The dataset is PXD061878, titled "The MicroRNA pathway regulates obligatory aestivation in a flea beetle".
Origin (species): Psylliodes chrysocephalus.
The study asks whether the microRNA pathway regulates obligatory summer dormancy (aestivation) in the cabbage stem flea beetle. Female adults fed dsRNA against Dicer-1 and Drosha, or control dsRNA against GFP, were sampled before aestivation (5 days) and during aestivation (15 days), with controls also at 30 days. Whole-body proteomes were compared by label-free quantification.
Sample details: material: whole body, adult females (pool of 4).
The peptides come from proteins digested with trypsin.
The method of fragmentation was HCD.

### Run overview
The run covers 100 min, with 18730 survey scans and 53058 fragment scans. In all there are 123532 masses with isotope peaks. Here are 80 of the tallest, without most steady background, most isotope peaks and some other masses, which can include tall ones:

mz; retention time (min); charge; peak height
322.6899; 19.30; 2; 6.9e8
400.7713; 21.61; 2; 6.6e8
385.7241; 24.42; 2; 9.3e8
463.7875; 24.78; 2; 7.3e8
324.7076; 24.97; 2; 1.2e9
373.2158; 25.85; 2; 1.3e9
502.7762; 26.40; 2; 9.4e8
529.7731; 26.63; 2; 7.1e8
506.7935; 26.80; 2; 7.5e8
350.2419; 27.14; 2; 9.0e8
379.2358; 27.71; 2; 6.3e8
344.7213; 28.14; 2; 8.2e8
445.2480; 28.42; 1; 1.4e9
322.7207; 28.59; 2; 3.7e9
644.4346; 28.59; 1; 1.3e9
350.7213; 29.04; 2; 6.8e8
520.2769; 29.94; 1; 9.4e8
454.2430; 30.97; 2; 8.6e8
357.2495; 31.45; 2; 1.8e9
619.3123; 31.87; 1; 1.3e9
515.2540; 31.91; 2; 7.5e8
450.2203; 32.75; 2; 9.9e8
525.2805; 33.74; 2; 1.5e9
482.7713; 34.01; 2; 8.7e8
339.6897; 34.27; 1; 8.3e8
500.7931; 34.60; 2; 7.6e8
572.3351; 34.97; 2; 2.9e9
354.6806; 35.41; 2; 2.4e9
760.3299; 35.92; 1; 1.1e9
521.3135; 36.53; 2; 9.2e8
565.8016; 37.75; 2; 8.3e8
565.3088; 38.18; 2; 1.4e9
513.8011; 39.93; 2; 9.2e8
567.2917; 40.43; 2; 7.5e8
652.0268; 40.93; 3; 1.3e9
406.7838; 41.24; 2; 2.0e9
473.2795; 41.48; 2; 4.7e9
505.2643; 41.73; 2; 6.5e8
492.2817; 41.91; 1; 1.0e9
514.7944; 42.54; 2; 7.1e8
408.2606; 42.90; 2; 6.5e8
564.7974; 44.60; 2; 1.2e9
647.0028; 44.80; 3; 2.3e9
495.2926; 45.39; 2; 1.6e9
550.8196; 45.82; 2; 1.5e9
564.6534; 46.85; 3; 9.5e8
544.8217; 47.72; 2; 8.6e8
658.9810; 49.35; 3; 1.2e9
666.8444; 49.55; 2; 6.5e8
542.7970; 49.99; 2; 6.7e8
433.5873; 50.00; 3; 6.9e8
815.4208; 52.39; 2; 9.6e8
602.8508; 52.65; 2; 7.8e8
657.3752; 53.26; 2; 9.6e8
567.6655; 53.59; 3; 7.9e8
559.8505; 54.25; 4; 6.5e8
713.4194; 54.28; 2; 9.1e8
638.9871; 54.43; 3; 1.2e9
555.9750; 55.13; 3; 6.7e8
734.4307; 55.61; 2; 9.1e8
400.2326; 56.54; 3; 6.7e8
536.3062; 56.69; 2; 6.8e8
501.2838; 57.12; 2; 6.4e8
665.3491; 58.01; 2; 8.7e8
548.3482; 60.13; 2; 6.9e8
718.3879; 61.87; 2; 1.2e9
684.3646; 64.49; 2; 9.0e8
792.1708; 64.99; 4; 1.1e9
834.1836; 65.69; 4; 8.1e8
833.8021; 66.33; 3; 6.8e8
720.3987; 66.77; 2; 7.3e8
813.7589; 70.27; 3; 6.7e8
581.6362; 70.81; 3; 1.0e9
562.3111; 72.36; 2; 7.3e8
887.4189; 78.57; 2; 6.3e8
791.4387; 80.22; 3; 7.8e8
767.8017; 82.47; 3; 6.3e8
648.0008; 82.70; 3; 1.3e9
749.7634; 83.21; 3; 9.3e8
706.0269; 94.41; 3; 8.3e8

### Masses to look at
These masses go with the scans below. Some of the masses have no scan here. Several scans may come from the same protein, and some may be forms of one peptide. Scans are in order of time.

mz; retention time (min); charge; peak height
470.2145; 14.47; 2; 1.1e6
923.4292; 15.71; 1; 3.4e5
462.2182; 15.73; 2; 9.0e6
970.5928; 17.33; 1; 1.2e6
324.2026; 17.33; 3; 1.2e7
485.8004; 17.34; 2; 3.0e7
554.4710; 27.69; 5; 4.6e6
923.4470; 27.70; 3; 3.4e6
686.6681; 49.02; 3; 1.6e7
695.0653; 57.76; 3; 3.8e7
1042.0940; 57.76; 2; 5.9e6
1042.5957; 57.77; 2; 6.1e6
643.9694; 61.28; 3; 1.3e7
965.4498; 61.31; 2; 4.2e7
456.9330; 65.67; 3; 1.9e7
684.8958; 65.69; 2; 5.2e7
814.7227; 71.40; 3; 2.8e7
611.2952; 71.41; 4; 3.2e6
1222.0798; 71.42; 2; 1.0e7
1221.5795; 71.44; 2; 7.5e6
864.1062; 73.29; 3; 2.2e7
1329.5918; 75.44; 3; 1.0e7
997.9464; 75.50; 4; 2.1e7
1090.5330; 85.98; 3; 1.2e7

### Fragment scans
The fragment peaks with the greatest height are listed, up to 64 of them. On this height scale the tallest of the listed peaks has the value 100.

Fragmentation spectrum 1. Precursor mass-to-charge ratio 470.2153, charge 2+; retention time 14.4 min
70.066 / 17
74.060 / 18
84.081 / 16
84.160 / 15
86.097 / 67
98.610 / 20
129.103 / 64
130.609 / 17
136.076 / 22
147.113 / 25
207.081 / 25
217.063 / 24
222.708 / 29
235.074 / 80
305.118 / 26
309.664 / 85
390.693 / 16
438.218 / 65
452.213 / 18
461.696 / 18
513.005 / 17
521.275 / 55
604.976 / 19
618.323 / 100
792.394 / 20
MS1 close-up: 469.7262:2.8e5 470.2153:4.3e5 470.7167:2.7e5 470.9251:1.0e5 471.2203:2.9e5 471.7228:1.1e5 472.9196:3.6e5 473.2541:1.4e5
Annotation: y1 147.113 | y4 521.275 | y5 618.323 | y5 2+ 309.664 | y7 792.394 | b2 235.074 | y1-H2O 129.103 | b2-H2O 217.063 | b5-CH4SO 452.213 | a2 207.081 | parent-CH4SO 2+ 438.218 | parent-NH3 2+ 461.696 | imm. P 70.066 | imm. K-NH3 84.081 | imm. Y 136.076
Match: M(ox)SSPPNYK
Posterior probability: 99%

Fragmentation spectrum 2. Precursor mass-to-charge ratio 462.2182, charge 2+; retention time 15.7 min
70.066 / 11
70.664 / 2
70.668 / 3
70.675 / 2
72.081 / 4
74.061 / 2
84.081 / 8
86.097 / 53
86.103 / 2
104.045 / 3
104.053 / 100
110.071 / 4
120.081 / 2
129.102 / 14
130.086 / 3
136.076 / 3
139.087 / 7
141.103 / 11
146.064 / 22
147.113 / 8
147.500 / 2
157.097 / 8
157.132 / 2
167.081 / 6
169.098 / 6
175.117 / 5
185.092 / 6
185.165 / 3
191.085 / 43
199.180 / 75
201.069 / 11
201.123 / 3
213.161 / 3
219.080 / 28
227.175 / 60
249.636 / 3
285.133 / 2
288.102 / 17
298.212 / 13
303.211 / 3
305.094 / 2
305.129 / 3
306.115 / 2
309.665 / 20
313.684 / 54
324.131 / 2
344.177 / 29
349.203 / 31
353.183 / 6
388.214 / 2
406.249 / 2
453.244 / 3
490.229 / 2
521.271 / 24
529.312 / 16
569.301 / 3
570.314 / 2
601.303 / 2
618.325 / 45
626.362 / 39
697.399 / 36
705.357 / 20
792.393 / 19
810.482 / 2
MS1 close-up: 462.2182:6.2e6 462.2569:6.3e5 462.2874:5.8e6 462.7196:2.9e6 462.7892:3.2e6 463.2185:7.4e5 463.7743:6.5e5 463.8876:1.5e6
Against scan 1, this peptide measures about 15.99 Da lighter. Shared peaks include that scan's y1, y4, y5, y5 2+ and y7. Shifted by that mass: that scan's b2 to 219.080.
Annotation: y1 147.113 | y4 521.271 | y5 618.325 | y5 2+ 309.665 | y6 705.357 | y6 2+ 353.183 | y7 792.393 | b2 219.080 | b3 306.115 | y1-H2O 129.102 | y1-NH3 130.086 | y5-NH3 601.303 | y6-H2O 2+ 344.177 | b2-H2O 201.069 | b3-H2O 288.102 | a2 191.085 | int. SP-CO 157.097 | int. SP-H2O 167.081 | int. SP 185.092 | imm. P 70.066 | imm. K-NH3 84.081 | imm. M 104.053 | imm. Y 136.076
Match: MSSPPNYK
Posterior probability: 99%

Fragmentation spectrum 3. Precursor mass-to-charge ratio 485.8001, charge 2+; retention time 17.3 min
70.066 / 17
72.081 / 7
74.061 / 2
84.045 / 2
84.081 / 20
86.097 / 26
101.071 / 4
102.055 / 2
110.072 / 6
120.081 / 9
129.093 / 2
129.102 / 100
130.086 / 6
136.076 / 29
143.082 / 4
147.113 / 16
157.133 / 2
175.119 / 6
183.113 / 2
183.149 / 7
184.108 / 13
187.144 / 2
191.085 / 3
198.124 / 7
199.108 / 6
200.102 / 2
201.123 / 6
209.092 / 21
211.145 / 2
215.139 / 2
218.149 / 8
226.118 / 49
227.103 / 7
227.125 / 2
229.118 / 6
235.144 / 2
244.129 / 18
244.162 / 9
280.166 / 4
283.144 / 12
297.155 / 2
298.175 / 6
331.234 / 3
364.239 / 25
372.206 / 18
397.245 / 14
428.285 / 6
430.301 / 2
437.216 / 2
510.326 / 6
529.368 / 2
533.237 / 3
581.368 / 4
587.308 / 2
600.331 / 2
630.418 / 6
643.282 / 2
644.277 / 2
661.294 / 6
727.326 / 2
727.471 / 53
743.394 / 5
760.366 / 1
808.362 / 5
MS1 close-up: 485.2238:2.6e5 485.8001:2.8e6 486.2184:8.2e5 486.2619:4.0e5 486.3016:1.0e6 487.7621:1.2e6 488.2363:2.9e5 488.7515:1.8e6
Annotation: y1 147.113 | y2 218.149 | y3 331.234 | y4 430.301 | y5 529.368 | y6 630.418 | y7 727.471 | y7 2+ 364.239 | y8 2+ 428.285 | b2 244.129 | y1-H2O 129.102 | y1-NH3 130.086 | y2-NH3 201.123 | b2-H2O 226.118 | b2-NH3 227.103 | int. PT 199.108 | int. PTV-H2O 280.166 | int. PTV 298.175 | int. PTVV 397.245 | int. PTVVI 510.326 | int. PTVVIA 581.368 | imm. P 70.066 | imm. V 72.081 | imm. T 74.061 | imm. K-NH3 84.081 | imm. L/I 86.097 | b2-H2O M+1 227.125
Match: DKPTVVIAK
Posterior probability: 99%

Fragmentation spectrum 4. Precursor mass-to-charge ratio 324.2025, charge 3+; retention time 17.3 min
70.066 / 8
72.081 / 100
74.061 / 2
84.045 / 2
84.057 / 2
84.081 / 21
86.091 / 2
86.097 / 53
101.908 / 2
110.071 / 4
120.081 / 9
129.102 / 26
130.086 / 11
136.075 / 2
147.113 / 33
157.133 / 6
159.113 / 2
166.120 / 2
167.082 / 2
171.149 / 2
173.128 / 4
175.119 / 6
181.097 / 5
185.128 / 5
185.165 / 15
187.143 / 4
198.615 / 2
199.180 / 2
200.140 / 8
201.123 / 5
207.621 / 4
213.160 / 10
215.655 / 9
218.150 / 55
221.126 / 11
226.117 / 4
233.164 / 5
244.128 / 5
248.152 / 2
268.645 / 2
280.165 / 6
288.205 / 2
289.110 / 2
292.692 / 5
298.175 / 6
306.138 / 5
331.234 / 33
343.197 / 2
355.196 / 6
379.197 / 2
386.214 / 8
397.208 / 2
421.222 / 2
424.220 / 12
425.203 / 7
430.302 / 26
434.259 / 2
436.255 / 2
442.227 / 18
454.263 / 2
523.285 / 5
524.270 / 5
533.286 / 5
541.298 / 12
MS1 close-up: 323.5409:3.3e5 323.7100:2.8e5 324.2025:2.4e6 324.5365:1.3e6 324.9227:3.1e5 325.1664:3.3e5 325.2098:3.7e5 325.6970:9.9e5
Same neutral mass as scan 3, at another charge and at about the same time. The peaks in common include that scan's b2, y1, y2, y3 and y4.
Annotation: y1 147.113 | y1 2+ 74.061 | y2 218.150 | y3 331.234 | y3 2+ 166.120 | y4 430.302 | y4 2+ 215.655 | b2 244.128 | b4 442.227 | b5 541.298 | y1-H2O 129.102 | y1-NH3 130.086 | y2-H2O 200.140 | y2-NH3 201.123 | b2-H2O 226.117 | b4-H2O 424.220 | b4-NH3 425.203 | b5-H2O 523.285 | b5-NH3 524.270 | int. IA-CO 157.133 | int. IA 185.128 | int. VI-CO 185.165 | int. VI 213.160 | int. PTV-H2O 280.165 | int. PTV 298.175 | imm. P 70.066 | imm. V 72.081 | imm. K-NH3 84.081 | imm. L/I 86.097
Match: DKPTVVIAK
Posterior probability: 99%

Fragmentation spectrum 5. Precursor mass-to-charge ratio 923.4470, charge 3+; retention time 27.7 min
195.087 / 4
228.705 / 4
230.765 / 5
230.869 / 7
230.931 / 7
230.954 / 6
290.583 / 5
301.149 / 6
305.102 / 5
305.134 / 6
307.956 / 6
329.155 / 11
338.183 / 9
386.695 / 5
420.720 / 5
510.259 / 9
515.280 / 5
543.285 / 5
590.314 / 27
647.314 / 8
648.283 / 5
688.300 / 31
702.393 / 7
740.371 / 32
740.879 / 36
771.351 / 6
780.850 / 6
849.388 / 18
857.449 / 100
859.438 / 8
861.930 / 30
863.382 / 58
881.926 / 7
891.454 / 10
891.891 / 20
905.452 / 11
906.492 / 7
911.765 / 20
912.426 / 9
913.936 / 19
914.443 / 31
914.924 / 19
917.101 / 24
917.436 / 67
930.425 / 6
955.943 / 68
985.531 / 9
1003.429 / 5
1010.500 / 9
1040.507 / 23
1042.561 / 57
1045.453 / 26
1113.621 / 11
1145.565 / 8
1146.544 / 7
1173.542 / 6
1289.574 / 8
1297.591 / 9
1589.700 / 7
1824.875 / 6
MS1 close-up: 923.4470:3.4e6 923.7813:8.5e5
Annotation: y6 647.314 | y8 857.449 | y9 985.531 | y10 1042.561 | y11 2+ 590.314 | y13 2+ 740.371 | y15 2+ 861.930 | y18 2+ 1040.507 | y20 2+ 1146.544 | b3 329.155 | b6 688.300 | b8 930.425 | b9 1045.453 | b10 1173.542 | b14 2+ 863.382 | b15 2+ 891.891 | b16 2+ 955.943 | b8-H2O 912.426 | parent-H2O 3+ 917.101 | parent-NH3 3+ 917.436 | int. HG 195.087 | y13 2+ M+1 740.879
Match: GRDFPDIEDKDNWHGKPLGAQSER via the M+1 peak
Posterior probability: 99%

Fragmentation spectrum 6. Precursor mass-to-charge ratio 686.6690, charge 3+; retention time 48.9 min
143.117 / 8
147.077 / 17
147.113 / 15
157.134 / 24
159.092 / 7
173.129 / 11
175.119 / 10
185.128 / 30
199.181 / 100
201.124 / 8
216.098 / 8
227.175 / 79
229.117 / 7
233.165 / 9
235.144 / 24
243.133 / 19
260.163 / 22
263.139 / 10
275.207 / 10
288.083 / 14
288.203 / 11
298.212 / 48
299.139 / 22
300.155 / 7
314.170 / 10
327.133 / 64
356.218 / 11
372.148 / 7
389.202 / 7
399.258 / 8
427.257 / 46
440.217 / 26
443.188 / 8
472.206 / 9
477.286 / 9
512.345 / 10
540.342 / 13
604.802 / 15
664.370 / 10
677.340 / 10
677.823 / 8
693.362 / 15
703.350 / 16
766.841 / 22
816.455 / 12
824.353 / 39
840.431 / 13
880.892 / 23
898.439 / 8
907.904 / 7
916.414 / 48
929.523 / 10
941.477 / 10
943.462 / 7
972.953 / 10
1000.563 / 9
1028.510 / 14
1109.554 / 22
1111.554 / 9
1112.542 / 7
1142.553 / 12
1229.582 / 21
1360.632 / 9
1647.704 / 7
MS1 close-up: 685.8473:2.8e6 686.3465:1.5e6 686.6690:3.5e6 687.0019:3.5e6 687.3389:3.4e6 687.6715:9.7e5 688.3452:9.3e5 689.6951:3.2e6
Annotation: y1 147.113 | y2 275.207 | y4 477.286 | y6 693.362 | y7 840.431 | y8 941.477 | y9 1028.510 | y10 1142.553 | y11 1229.582 | y12 1360.632 | y14 2+ 766.841 | y15 1647.704 | y15 2+ 824.353 | y16 2+ 880.892 | y17 2+ 916.414 | y18 2+ 972.953 | b2 227.175 | b3 298.212 | y17-NH3 2+ 907.904 | b9-H2O 898.439 | a2 199.181 | int. LA-CO 157.134 | int. LA 185.128 | int. LD-CO 201.124 | int. LD 229.117 | int. DGD 288.083 | int. ALD 300.155
Match: ILALDGDMSNSTFSEAMKK
Posterior probability: 99%

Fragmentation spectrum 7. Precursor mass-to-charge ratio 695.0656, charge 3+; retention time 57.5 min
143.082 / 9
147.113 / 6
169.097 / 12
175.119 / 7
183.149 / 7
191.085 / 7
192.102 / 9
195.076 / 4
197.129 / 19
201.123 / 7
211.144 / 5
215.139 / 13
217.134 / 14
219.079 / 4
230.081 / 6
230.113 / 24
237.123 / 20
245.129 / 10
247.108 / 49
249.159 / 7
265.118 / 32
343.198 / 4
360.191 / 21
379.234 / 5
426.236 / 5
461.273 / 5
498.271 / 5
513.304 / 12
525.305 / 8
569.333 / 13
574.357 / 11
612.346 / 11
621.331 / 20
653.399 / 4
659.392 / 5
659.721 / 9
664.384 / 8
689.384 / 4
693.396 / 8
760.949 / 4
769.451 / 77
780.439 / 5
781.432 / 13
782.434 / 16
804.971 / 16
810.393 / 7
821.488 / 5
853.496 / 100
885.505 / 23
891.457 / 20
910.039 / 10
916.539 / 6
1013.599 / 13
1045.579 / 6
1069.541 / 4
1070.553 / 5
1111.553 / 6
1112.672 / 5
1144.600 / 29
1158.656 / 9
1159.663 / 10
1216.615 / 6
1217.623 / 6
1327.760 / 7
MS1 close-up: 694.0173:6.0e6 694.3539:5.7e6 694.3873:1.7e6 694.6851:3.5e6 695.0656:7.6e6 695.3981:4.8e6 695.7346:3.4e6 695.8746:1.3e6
Annotation: y1 147.113 | y4 461.273 | y5 574.357 | y6 689.384 | y8 885.505 | y9 1013.599 | y10 1112.672 | y12 1327.760 | y12 2+ 664.384 | y14 2+ 769.451 | y15 2+ 804.971 | y16 2+ 853.496 | y16 3+ 569.333 | y17 2+ 910.039 | b2 265.118 | b2-H2O 247.108 | b3-H2O 360.191 | a2 237.123 | int. PA 169.097 | int. IP-CO 183.149 | int. PV 197.129 | int. LS 201.123 | int. IP 211.144 | int. TI 215.139 | int. IPAP 379.234 | int. PLSQ 426.236 | int. PLSQV 525.305 | int. PLSQVK 653.399
Match: YTIPAPLSQVKPVDISNIK
Posterior probability: 99%

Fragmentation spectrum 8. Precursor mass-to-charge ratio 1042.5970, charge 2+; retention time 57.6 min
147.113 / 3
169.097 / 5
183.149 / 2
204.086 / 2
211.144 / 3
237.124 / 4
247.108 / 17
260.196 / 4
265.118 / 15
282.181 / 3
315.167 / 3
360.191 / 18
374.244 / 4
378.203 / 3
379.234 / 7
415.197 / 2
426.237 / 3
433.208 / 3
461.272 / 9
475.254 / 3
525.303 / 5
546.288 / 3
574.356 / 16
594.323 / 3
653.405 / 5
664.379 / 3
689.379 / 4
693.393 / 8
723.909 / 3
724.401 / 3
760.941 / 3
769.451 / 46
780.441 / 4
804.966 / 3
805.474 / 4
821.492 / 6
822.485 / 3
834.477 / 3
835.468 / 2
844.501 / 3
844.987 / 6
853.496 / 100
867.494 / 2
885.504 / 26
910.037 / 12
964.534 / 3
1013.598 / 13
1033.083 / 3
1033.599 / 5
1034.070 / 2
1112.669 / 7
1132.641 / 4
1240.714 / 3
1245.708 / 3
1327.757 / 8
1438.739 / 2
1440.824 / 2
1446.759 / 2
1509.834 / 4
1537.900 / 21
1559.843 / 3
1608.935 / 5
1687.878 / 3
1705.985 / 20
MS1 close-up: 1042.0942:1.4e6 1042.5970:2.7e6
Annotation: y1 147.113 | y2 260.196 | y3 374.244 | y4 461.272 | y5 574.356 | y6 689.379 | y8 885.504 | y9 1013.598 | y10 1112.669 | y11 1240.714 | y12 1327.757 | y12 2+ 664.379 | y13 1440.824 | y14 1537.900 | y14 2+ 769.451 | y15 1608.935 | y15 2+ 804.966 | y16 1705.985 | y16 2+ 853.496 | y17 2+ 910.037 | b2 265.118 | b3 378.203 | b4 475.254 | b5 546.288 | b14 1509.834 | y8-H2O 867.494 | y14-NH3 2+ 760.941 | y16-H2O 2+ 844.501 | y16-NH3 2+ 844.987 | b2-H2O 247.108 | b3-H2O 360.191 | a2 237.124 | parent-H2O 2+ 1033.083 | int. PA 169.097 | int. IP-CO 183.149 | int. IP 211.144 | int. IPA 282.181 | int. SQV 315.167 | int. IPAP 379.234 | int. PLSQ 426.237 | int. PLSQV 525.303 | int. PAPLSQ 594.323 | y15 2+ M+1 805.474
Match: YTIPAPLSQVKPVDISNIK via the M+1 peak
Posterior probability: 99%

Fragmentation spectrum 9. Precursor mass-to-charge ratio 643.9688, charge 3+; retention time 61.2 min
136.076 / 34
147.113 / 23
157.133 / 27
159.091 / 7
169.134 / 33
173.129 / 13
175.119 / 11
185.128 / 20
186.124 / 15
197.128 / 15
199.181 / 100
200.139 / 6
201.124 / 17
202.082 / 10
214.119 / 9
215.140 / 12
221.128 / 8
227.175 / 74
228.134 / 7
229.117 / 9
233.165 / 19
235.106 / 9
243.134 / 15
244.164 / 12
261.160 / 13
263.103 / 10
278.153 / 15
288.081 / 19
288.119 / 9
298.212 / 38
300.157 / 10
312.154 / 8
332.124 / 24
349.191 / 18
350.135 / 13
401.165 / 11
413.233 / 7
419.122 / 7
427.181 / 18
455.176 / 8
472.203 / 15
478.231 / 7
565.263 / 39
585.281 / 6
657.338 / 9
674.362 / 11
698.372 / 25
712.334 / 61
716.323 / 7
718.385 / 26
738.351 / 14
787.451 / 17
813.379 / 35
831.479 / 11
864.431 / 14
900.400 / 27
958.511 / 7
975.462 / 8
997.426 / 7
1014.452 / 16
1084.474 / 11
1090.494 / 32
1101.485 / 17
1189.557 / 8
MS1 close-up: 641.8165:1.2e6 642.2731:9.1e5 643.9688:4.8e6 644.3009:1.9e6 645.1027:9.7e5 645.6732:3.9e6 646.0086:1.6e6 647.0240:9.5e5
Relative to scan 6, this peptide measures about 128.10 Da lighter. Recurring here: scan 6's b2, b3 and y1. Moved by the same mass: scan 6's y4 to 349.191 (y3 here), y6 to 565.263 (y5 here), y7 to 712.334 (y6 here), y8 to 813.379 (y7 here), y10 to 1014.452 (y9 here).
Annotation: y1 147.113 | y2 278.153 | y3 349.191 | y4 478.231 | y5 565.263 | y6 712.334 | y7 813.379 | y9 1014.452 | y10 1101.485 | b2 227.175 | b3 298.212 | b7 698.372 | y9-NH3 997.426 | a2 199.181 | int. LA-CO 157.133 | int. LA 185.128 | int. LD-CO 201.124 | int. SN 202.082 | int. LD 229.117 | int. FS 235.106 | int. DGD 288.081 | int. SEA 288.119 | int. ALD 300.157 | int. LDGD 401.165 | int. DGDM 419.122
Match: ILALDGDMSNSTFSEAMK
Posterior probability: 99%

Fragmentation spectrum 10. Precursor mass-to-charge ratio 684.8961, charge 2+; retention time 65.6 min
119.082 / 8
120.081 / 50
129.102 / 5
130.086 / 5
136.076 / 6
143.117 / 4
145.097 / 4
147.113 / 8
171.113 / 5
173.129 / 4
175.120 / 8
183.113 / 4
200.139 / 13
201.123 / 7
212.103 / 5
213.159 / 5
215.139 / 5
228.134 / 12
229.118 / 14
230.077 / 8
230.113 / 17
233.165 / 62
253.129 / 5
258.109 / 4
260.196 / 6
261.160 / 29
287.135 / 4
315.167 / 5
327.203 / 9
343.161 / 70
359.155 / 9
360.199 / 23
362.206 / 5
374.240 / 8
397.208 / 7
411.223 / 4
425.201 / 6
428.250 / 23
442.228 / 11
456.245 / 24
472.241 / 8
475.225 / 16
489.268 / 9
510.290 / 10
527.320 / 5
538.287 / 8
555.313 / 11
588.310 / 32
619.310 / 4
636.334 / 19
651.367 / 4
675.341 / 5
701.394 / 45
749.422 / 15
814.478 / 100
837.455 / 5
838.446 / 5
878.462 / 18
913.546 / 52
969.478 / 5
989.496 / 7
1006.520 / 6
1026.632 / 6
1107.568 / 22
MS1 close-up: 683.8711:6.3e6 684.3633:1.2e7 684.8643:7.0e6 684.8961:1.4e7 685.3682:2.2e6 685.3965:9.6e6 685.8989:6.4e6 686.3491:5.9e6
Annotation: y1 175.120 | y3 360.199 | y4 475.225 | y5 588.310 | y6 701.394 | y7 814.478 | y8 913.546 | y9 1026.632 | b2 229.118 | b3 343.161 | b4 456.245 | b5 555.313 | b5-NH3 538.287 | b6-NH3 651.367 | a2 201.123 | a3 315.167 | a4 428.250 | a5 527.320 | int. NL-CO 200.139 | int. LV 213.159 | int. NL 228.134 | int. DN 230.077 | int. NLV 327.203 | int. DNLV 442.228
Match: LDNLVLIIDANR
Posterior probability: 99%
Likely interfering peptide: FLTQEIFDNLK, charge 2, m/z 684.36; its peaks: y1 147.113 | y2 260.196 | b2 261.160 | b3 362.206 | y3 374.240 | y4 489.268 | b5 619.310 | y5 636.334 | y6 749.422 | y7 878.462 | y8 1006.520 | y9 1107.568

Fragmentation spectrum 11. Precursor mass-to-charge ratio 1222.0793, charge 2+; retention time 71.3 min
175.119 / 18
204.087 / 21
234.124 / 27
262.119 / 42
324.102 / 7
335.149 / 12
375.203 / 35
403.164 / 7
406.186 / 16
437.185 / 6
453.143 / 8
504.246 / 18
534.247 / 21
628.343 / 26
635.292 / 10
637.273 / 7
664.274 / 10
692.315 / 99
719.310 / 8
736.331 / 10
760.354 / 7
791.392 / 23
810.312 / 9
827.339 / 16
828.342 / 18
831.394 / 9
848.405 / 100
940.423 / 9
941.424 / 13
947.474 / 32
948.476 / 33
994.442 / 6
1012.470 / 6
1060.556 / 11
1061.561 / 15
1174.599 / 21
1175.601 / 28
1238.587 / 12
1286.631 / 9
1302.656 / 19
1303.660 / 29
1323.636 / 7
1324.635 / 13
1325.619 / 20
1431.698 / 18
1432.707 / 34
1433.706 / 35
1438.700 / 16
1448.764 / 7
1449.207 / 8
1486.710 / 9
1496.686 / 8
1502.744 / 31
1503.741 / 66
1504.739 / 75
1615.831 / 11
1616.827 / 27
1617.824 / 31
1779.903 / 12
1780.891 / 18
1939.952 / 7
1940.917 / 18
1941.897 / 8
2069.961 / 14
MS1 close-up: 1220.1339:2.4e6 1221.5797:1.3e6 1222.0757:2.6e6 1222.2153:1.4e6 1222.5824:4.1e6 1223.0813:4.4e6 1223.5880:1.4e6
Annotation: y1 175.119 | y2 335.149 | y3 406.186 | y5 534.247 | y6 635.292 | y7 692.315 | y9 848.405 | y10 947.474 | y11 1060.556 | y12 1174.599 | y13 1302.656 | y14 1431.698 | y15 1502.744 | y16 1615.831 | b2 262.119 | b3 375.203 | b4 504.246 | b5 664.274 | b6 827.339 | b7 940.423 | b6-NH3 810.312 | b8-NH3 994.442 | a2 234.124 | int. C(cam)Y 324.102 | int. IEC(cam) 403.164 | int. C(cam)YI 437.185 | int. EC(cam)Y 453.143 | b6 M+1 828.342 | b7 M+1 941.424 | y10 M+1 948.476 | y11 M+1 1061.561 | y12 M+1 1175.601 | y13 M+1 1303.660 | y14 M+1 1432.707 | y14 M+2 1433.706 | y15 M+1 1503.741 | y15 M+2 1504.739 | y16 M+1 1616.827 | y16 M+2 1617.824
Match: NFIEC(cam)YIAEQNLVGVGTGAAC(cam)R via the M+1 peak
Posterior probability: 80%
Not ruled out: NFIEC(cam)YIAEQ(deam)NLVGVGTGAAC(cam)R (confidence 5%)

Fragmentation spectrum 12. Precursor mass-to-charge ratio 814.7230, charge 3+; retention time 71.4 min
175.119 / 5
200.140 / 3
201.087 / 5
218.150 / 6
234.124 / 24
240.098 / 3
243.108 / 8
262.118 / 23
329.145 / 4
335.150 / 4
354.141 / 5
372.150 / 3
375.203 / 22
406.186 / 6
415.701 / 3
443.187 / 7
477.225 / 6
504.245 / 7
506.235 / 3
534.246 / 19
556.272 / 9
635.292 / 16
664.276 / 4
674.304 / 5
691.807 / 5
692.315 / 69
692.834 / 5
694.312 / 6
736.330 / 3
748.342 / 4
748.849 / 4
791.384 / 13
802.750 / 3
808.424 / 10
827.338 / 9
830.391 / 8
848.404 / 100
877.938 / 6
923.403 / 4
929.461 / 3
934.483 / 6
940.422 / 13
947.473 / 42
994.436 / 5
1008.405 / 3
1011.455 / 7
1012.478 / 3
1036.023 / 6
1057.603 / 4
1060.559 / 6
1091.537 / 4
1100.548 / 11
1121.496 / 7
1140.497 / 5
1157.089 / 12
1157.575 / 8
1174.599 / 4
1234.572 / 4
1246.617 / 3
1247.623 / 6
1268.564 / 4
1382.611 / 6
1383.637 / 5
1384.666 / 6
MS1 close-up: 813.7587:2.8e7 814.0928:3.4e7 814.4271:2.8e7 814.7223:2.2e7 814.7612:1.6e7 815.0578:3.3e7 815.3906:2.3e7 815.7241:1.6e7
Annotation: y1 175.119 | y2 335.150 | y3 406.186 | y4 477.225 | y5 534.246 | y6 635.292 | y7 692.315 | y8 791.384 | y9 848.404 | y10 947.473 | y11 1060.559 | y12 1174.599 | b2 262.118 | b3 375.203 | b4 504.245 | b5 664.276 | b6 827.338 | b7 940.422 | b8 1011.455 | b9 1140.497 | b10 1268.564 | b11 1382.611 | y7-H2O 674.304 | y9-H2O 830.391 | y9-H2O 2+ 415.701 | y10-H2O 929.461 | y12-NH3 1157.575 | b7-NH3 923.403 | b8-NH3 994.436 | a2 234.124 | int. AE 201.087 | int. QN 243.108 | int. AEQ 329.145 | int. EQN-H2O 354.141 | int. EQN 372.150 | int. AEQN 443.187
Match: NFIEC(cam)YIAEQNLVGVGTGAAC(cam)R
Posterior probability: 99%

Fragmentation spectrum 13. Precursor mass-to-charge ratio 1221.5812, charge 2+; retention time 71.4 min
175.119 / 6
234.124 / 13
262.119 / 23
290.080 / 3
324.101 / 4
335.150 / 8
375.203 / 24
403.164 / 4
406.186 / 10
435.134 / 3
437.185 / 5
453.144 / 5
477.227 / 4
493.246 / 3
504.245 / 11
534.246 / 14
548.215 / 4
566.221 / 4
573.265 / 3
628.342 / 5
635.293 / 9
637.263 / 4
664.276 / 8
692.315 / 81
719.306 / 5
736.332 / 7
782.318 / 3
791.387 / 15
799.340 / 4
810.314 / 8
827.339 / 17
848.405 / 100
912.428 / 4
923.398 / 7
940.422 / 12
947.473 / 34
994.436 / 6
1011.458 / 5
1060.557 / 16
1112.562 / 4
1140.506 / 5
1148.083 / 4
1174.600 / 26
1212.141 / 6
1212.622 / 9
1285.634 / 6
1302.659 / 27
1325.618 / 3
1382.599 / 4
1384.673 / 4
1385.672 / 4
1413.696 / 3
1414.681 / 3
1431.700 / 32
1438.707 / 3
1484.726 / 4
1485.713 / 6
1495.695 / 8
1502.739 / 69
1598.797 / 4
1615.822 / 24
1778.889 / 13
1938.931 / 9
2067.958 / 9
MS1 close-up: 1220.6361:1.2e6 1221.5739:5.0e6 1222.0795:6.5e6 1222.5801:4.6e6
The same neutral mass as scan 12, in a different charge state and at about the same time. Recurring here: scan 12's y5, y6, y7, y8, y9, y10, y11 and y12.
Annotation: y1 175.119 | y2 335.150 | y3 406.186 | y4 477.227 | y5 534.246 | y6 635.293 | y7 692.315 | y8 791.387 | y9 848.405 | y10 947.473 | y11 1060.557 | y12 1174.600 | y13 1302.659 | y14 1431.700 | y15 1502.739 | y16 1615.822 | y17 1778.889 | y18 1938.931 | y19 2067.958 | b2 262.119 | b3 375.203 | b4 504.245 | b5 664.276 | b6 827.339 | b7 940.422 | b8 1011.458 | b9 1140.506 | b11 1382.599 | b12 1495.695 | y13-NH3 1285.634 | y14-H2O 1413.696 | y14-NH3 1414.681 | y15-H2O 1484.726 | y15-NH3 1485.713 | y16-NH3 1598.797 | b6-NH3 810.314 | b7-NH3 923.398 | b8-NH3 994.436 | a2 234.124 | a6 799.340 | a7 912.428 | int. EC(cam) 290.080 | int. C(cam)Y 324.101 | int. IEC(cam) 403.164 | int. EC(cam)Y-H2O 435.134 | int. C(cam)YI 437.185 | int. EC(cam)Y 453.144
Match: NFIEC(cam)YIAEQNLVGVGTGAAC(cam)R
Posterior probability: 99%

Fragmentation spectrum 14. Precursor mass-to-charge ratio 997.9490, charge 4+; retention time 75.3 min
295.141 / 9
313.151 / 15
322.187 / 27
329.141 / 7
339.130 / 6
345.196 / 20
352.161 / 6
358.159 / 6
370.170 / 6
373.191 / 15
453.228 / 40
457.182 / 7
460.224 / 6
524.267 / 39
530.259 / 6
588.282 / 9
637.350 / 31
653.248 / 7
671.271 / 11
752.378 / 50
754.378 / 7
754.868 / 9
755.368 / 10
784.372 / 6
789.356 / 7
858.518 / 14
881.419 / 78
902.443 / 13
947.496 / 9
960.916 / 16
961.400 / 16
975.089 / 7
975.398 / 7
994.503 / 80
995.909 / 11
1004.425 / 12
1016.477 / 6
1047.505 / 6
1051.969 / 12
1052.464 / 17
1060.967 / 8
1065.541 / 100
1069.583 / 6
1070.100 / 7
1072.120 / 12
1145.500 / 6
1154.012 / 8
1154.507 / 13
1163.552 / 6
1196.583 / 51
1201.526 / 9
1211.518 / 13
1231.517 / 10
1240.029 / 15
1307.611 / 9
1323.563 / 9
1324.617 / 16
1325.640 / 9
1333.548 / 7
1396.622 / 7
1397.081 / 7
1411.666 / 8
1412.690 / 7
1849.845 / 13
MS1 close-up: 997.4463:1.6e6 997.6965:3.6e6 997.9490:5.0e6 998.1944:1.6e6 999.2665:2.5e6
Annotation: y2 322.187 | y3 453.228 | y4 524.267 | y5 637.350 | y6 752.378 | y7 881.419 | y8 994.503 | y9 1065.541 | y10 1196.583 | y12 1411.666 | y13 2+ 754.868 | b4 373.191 | b5 460.224 | b6 588.282 | b8 789.356 | b9 902.443 | b10 1016.477 | b11 1163.552 | b18 2+ 960.916 | b19 2+ 1004.425 | b20 2+ 1060.967 | b22 2+ 1154.012 | b23 2+ 1211.518 | b24 2+ 1240.029 | y11-NH3 1307.611 | b19-NH3 2+ 995.909 | b20-H2O 2+ 1051.969 | b20-NH3 2+ 1052.464 | b22-NH3 2+ 1145.500 | b24-NH3 2+ 1231.517 | a4 345.196 | int. PSQ-H2O 295.141 | int. PSQ 313.151 | int. LED 358.159 | int. GPSQ 370.170 | y13 2+ M+1 755.368 | b22 2+ M+1 1154.507
Match: MGAISQSNINFC(cam)GSHC(cam)GVSIGEDGPSQMALEDLAMFR via the M+2 peak
Posterior probability: 99%

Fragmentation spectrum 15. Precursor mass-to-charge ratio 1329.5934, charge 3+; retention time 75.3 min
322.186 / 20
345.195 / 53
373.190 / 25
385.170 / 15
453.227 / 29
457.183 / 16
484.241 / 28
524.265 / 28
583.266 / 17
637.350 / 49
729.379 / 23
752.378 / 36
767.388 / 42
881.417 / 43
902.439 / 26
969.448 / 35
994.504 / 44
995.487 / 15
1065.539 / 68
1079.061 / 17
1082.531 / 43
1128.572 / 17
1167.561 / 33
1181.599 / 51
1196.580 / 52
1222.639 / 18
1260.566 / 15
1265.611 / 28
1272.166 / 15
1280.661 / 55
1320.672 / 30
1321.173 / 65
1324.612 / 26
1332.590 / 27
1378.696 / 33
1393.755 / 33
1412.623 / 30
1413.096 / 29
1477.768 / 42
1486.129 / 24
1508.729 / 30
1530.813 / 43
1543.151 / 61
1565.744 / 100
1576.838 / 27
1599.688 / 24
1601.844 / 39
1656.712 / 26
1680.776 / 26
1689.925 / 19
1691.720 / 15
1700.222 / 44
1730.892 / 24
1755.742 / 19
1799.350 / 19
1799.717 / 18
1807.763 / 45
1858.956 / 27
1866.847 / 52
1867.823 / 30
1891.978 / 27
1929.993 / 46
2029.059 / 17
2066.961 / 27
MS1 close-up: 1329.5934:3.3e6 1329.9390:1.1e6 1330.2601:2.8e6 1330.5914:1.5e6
Annotation: y2 322.186 | y3 453.227 | y4 524.265 | y5 637.350 | y6 752.378 | y7 881.417 | y8 994.504 | y9 1065.539 | y10 1196.580 | y13 1508.729 | y14 1565.744 | y15 1680.776 | y17 1866.847 | y19 2066.961 | y23 2+ 1260.566 | y25 2+ 1332.590 | y26 2+ 1412.623 | y27 2+ 1486.129 | y28 2+ 1543.151 | y29 2+ 1599.688 | y30 2+ 1656.712 | y31 2+ 1700.222 | y33 2+ 1807.763 | b4 373.190 | b9 902.439 | y31-NH3 2+ 1691.720 | y32-NH3 2+ 1755.742 | a4 345.195
Match: MGAISQSNINFC(cam)GSHC(cam)GVSIGEDGPSQMALEDLAMFR
Posterior probability: 99%

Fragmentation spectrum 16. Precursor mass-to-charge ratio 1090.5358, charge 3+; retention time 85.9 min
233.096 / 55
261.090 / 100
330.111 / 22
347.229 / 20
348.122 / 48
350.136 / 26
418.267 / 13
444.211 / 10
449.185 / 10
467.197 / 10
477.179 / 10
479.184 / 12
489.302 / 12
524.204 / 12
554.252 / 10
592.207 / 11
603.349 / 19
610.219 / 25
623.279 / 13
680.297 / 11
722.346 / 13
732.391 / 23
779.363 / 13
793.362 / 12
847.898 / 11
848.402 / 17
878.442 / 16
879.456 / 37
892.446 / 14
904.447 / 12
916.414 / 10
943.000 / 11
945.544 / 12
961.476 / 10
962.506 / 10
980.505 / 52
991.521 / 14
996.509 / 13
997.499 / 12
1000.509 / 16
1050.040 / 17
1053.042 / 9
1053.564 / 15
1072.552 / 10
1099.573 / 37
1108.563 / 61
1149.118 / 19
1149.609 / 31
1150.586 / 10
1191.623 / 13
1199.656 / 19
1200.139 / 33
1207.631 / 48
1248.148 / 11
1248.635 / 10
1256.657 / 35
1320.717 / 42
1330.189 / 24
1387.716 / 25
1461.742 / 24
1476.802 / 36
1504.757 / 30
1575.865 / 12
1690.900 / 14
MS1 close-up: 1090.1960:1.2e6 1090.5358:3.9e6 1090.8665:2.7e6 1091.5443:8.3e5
Annotation: y3 347.229 | y4 418.267 | y5 489.302 | y6 603.349 | y7 732.391 | y8 879.456 | y9 980.505 | y10 1108.563 | y11 1207.631 | y12 1320.717 | y14 1476.802 | y15 1575.865 | y16 1690.900 | y18 2+ 943.000 | y19 2+ 1000.509 | y20 2+ 1050.040 | y21 2+ 1099.573 | y22 2+ 1149.118 | y24 2+ 1256.657 | y25 2+ 1330.189 | y26 2+ 1387.716 | y28 2+ 1504.757 | b2 261.090 | b3 348.122 | b5 610.219 | y24-NH3 2+ 1248.148 | b3-H2O 330.111 | b4-H2O 477.179 | b5-H2O 592.207 | a2 233.096 | int. SFD 350.136 | y22 2+ M+1 1149.609
Match: MESFDFNTVVVDGHDVGVLVQTFENAATVK via the M+1 peak
Posterior probability: 99%

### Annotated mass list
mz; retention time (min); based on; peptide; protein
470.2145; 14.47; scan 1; M(ox)SSPPNYK; transketolase (A0A9P0DD90)
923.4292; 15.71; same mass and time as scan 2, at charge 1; MSSPPNYK; transketolase (A0A9P0DD90)
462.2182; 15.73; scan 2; MSSPPNYK; transketolase (A0A9P0DD90)
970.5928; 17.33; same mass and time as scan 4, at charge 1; DKPTVVIAK; transketolase (A0A9P0DD90)
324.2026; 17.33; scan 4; DKPTVVIAK; transketolase (A0A9P0DD90)
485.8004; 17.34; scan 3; DKPTVVIAK; transketolase (A0A9P0DD90)
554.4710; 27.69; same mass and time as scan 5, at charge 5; GRDFPDIEDKDNWHGKPLGAQSER via the M+1 peak; transketolase (A0A9P0DD90)
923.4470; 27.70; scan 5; GRDFPDIEDKDNWHGKPLGAQSER via the M+1 peak; transketolase (A0A9P0DD90)
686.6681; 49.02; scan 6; ILALDGDMSNSTFSEAMKK; transketolase (A0A9P0DD90)
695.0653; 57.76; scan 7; YTIPAPLSQVKPVDISNIK; transketolase (A0A9P0DD90)
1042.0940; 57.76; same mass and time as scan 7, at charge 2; YTIPAPLSQVKPVDISNIK; transketolase (A0A9P0DD90)
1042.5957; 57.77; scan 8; YTIPAPLSQVKPVDISNIK via the M+1 peak; transketolase (A0A9P0DD90)
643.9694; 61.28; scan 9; ILALDGDMSNSTFSEAMK; transketolase (A0A9P0DD90)
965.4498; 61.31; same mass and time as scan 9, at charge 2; ILALDGDMSNSTFSEAMK; transketolase (A0A9P0DD90)
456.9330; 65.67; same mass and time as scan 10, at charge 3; LDNLVLIIDANR; transketolase (A0A9P0DD90)
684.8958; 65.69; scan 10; LDNLVLIIDANR; transketolase (A0A9P0DD90)
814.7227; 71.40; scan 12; NFIEC(cam)YIAEQNLVGVGTGAAC(cam)R; transketolase (A0A9P0DD90)
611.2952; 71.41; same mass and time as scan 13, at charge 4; NFIEC(cam)YIAEQNLVGVGTGAAC(cam)R; transketolase (A0A9P0DD90)
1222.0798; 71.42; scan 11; NFIEC(cam)YIAEQNLVGVGTGAAC(cam)R via the M+1 peak (modification uncertain); transketolase (A0A9P0DD90)
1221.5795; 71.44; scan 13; NFIEC(cam)YIAEQNLVGVGTGAAC(cam)R; transketolase (A0A9P0DD90)
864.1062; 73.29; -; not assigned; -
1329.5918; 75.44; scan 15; MGAISQSNINFC(cam)GSHC(cam)GVSIGEDGPSQMALEDLAMFR; transketolase (A0A9P0DD90)
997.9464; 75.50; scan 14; MGAISQSNINFC(cam)GSHC(cam)GVSIGEDGPSQMALEDLAMFR via the M+2 peak; transketolase (A0A9P0DD90)
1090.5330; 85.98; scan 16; MESFDFNTVVVDGHDVGVLVQTFENAATVK via the M+1 peak; transketolase (A0A9P0DD90)

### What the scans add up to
- Scans 1, 2, 3, 4, 5, 6, 7, 8, 9, 10, 11, 12, 13, 14, 15 and 16: 10 peptides of transketolase (PSYICH_LOCUS14143, A0A9P0DD90). These scans cover residues 171-182, 202-240, 244-267, 284-310, 335-353, 357-378 and 401-437 of its 621 residues.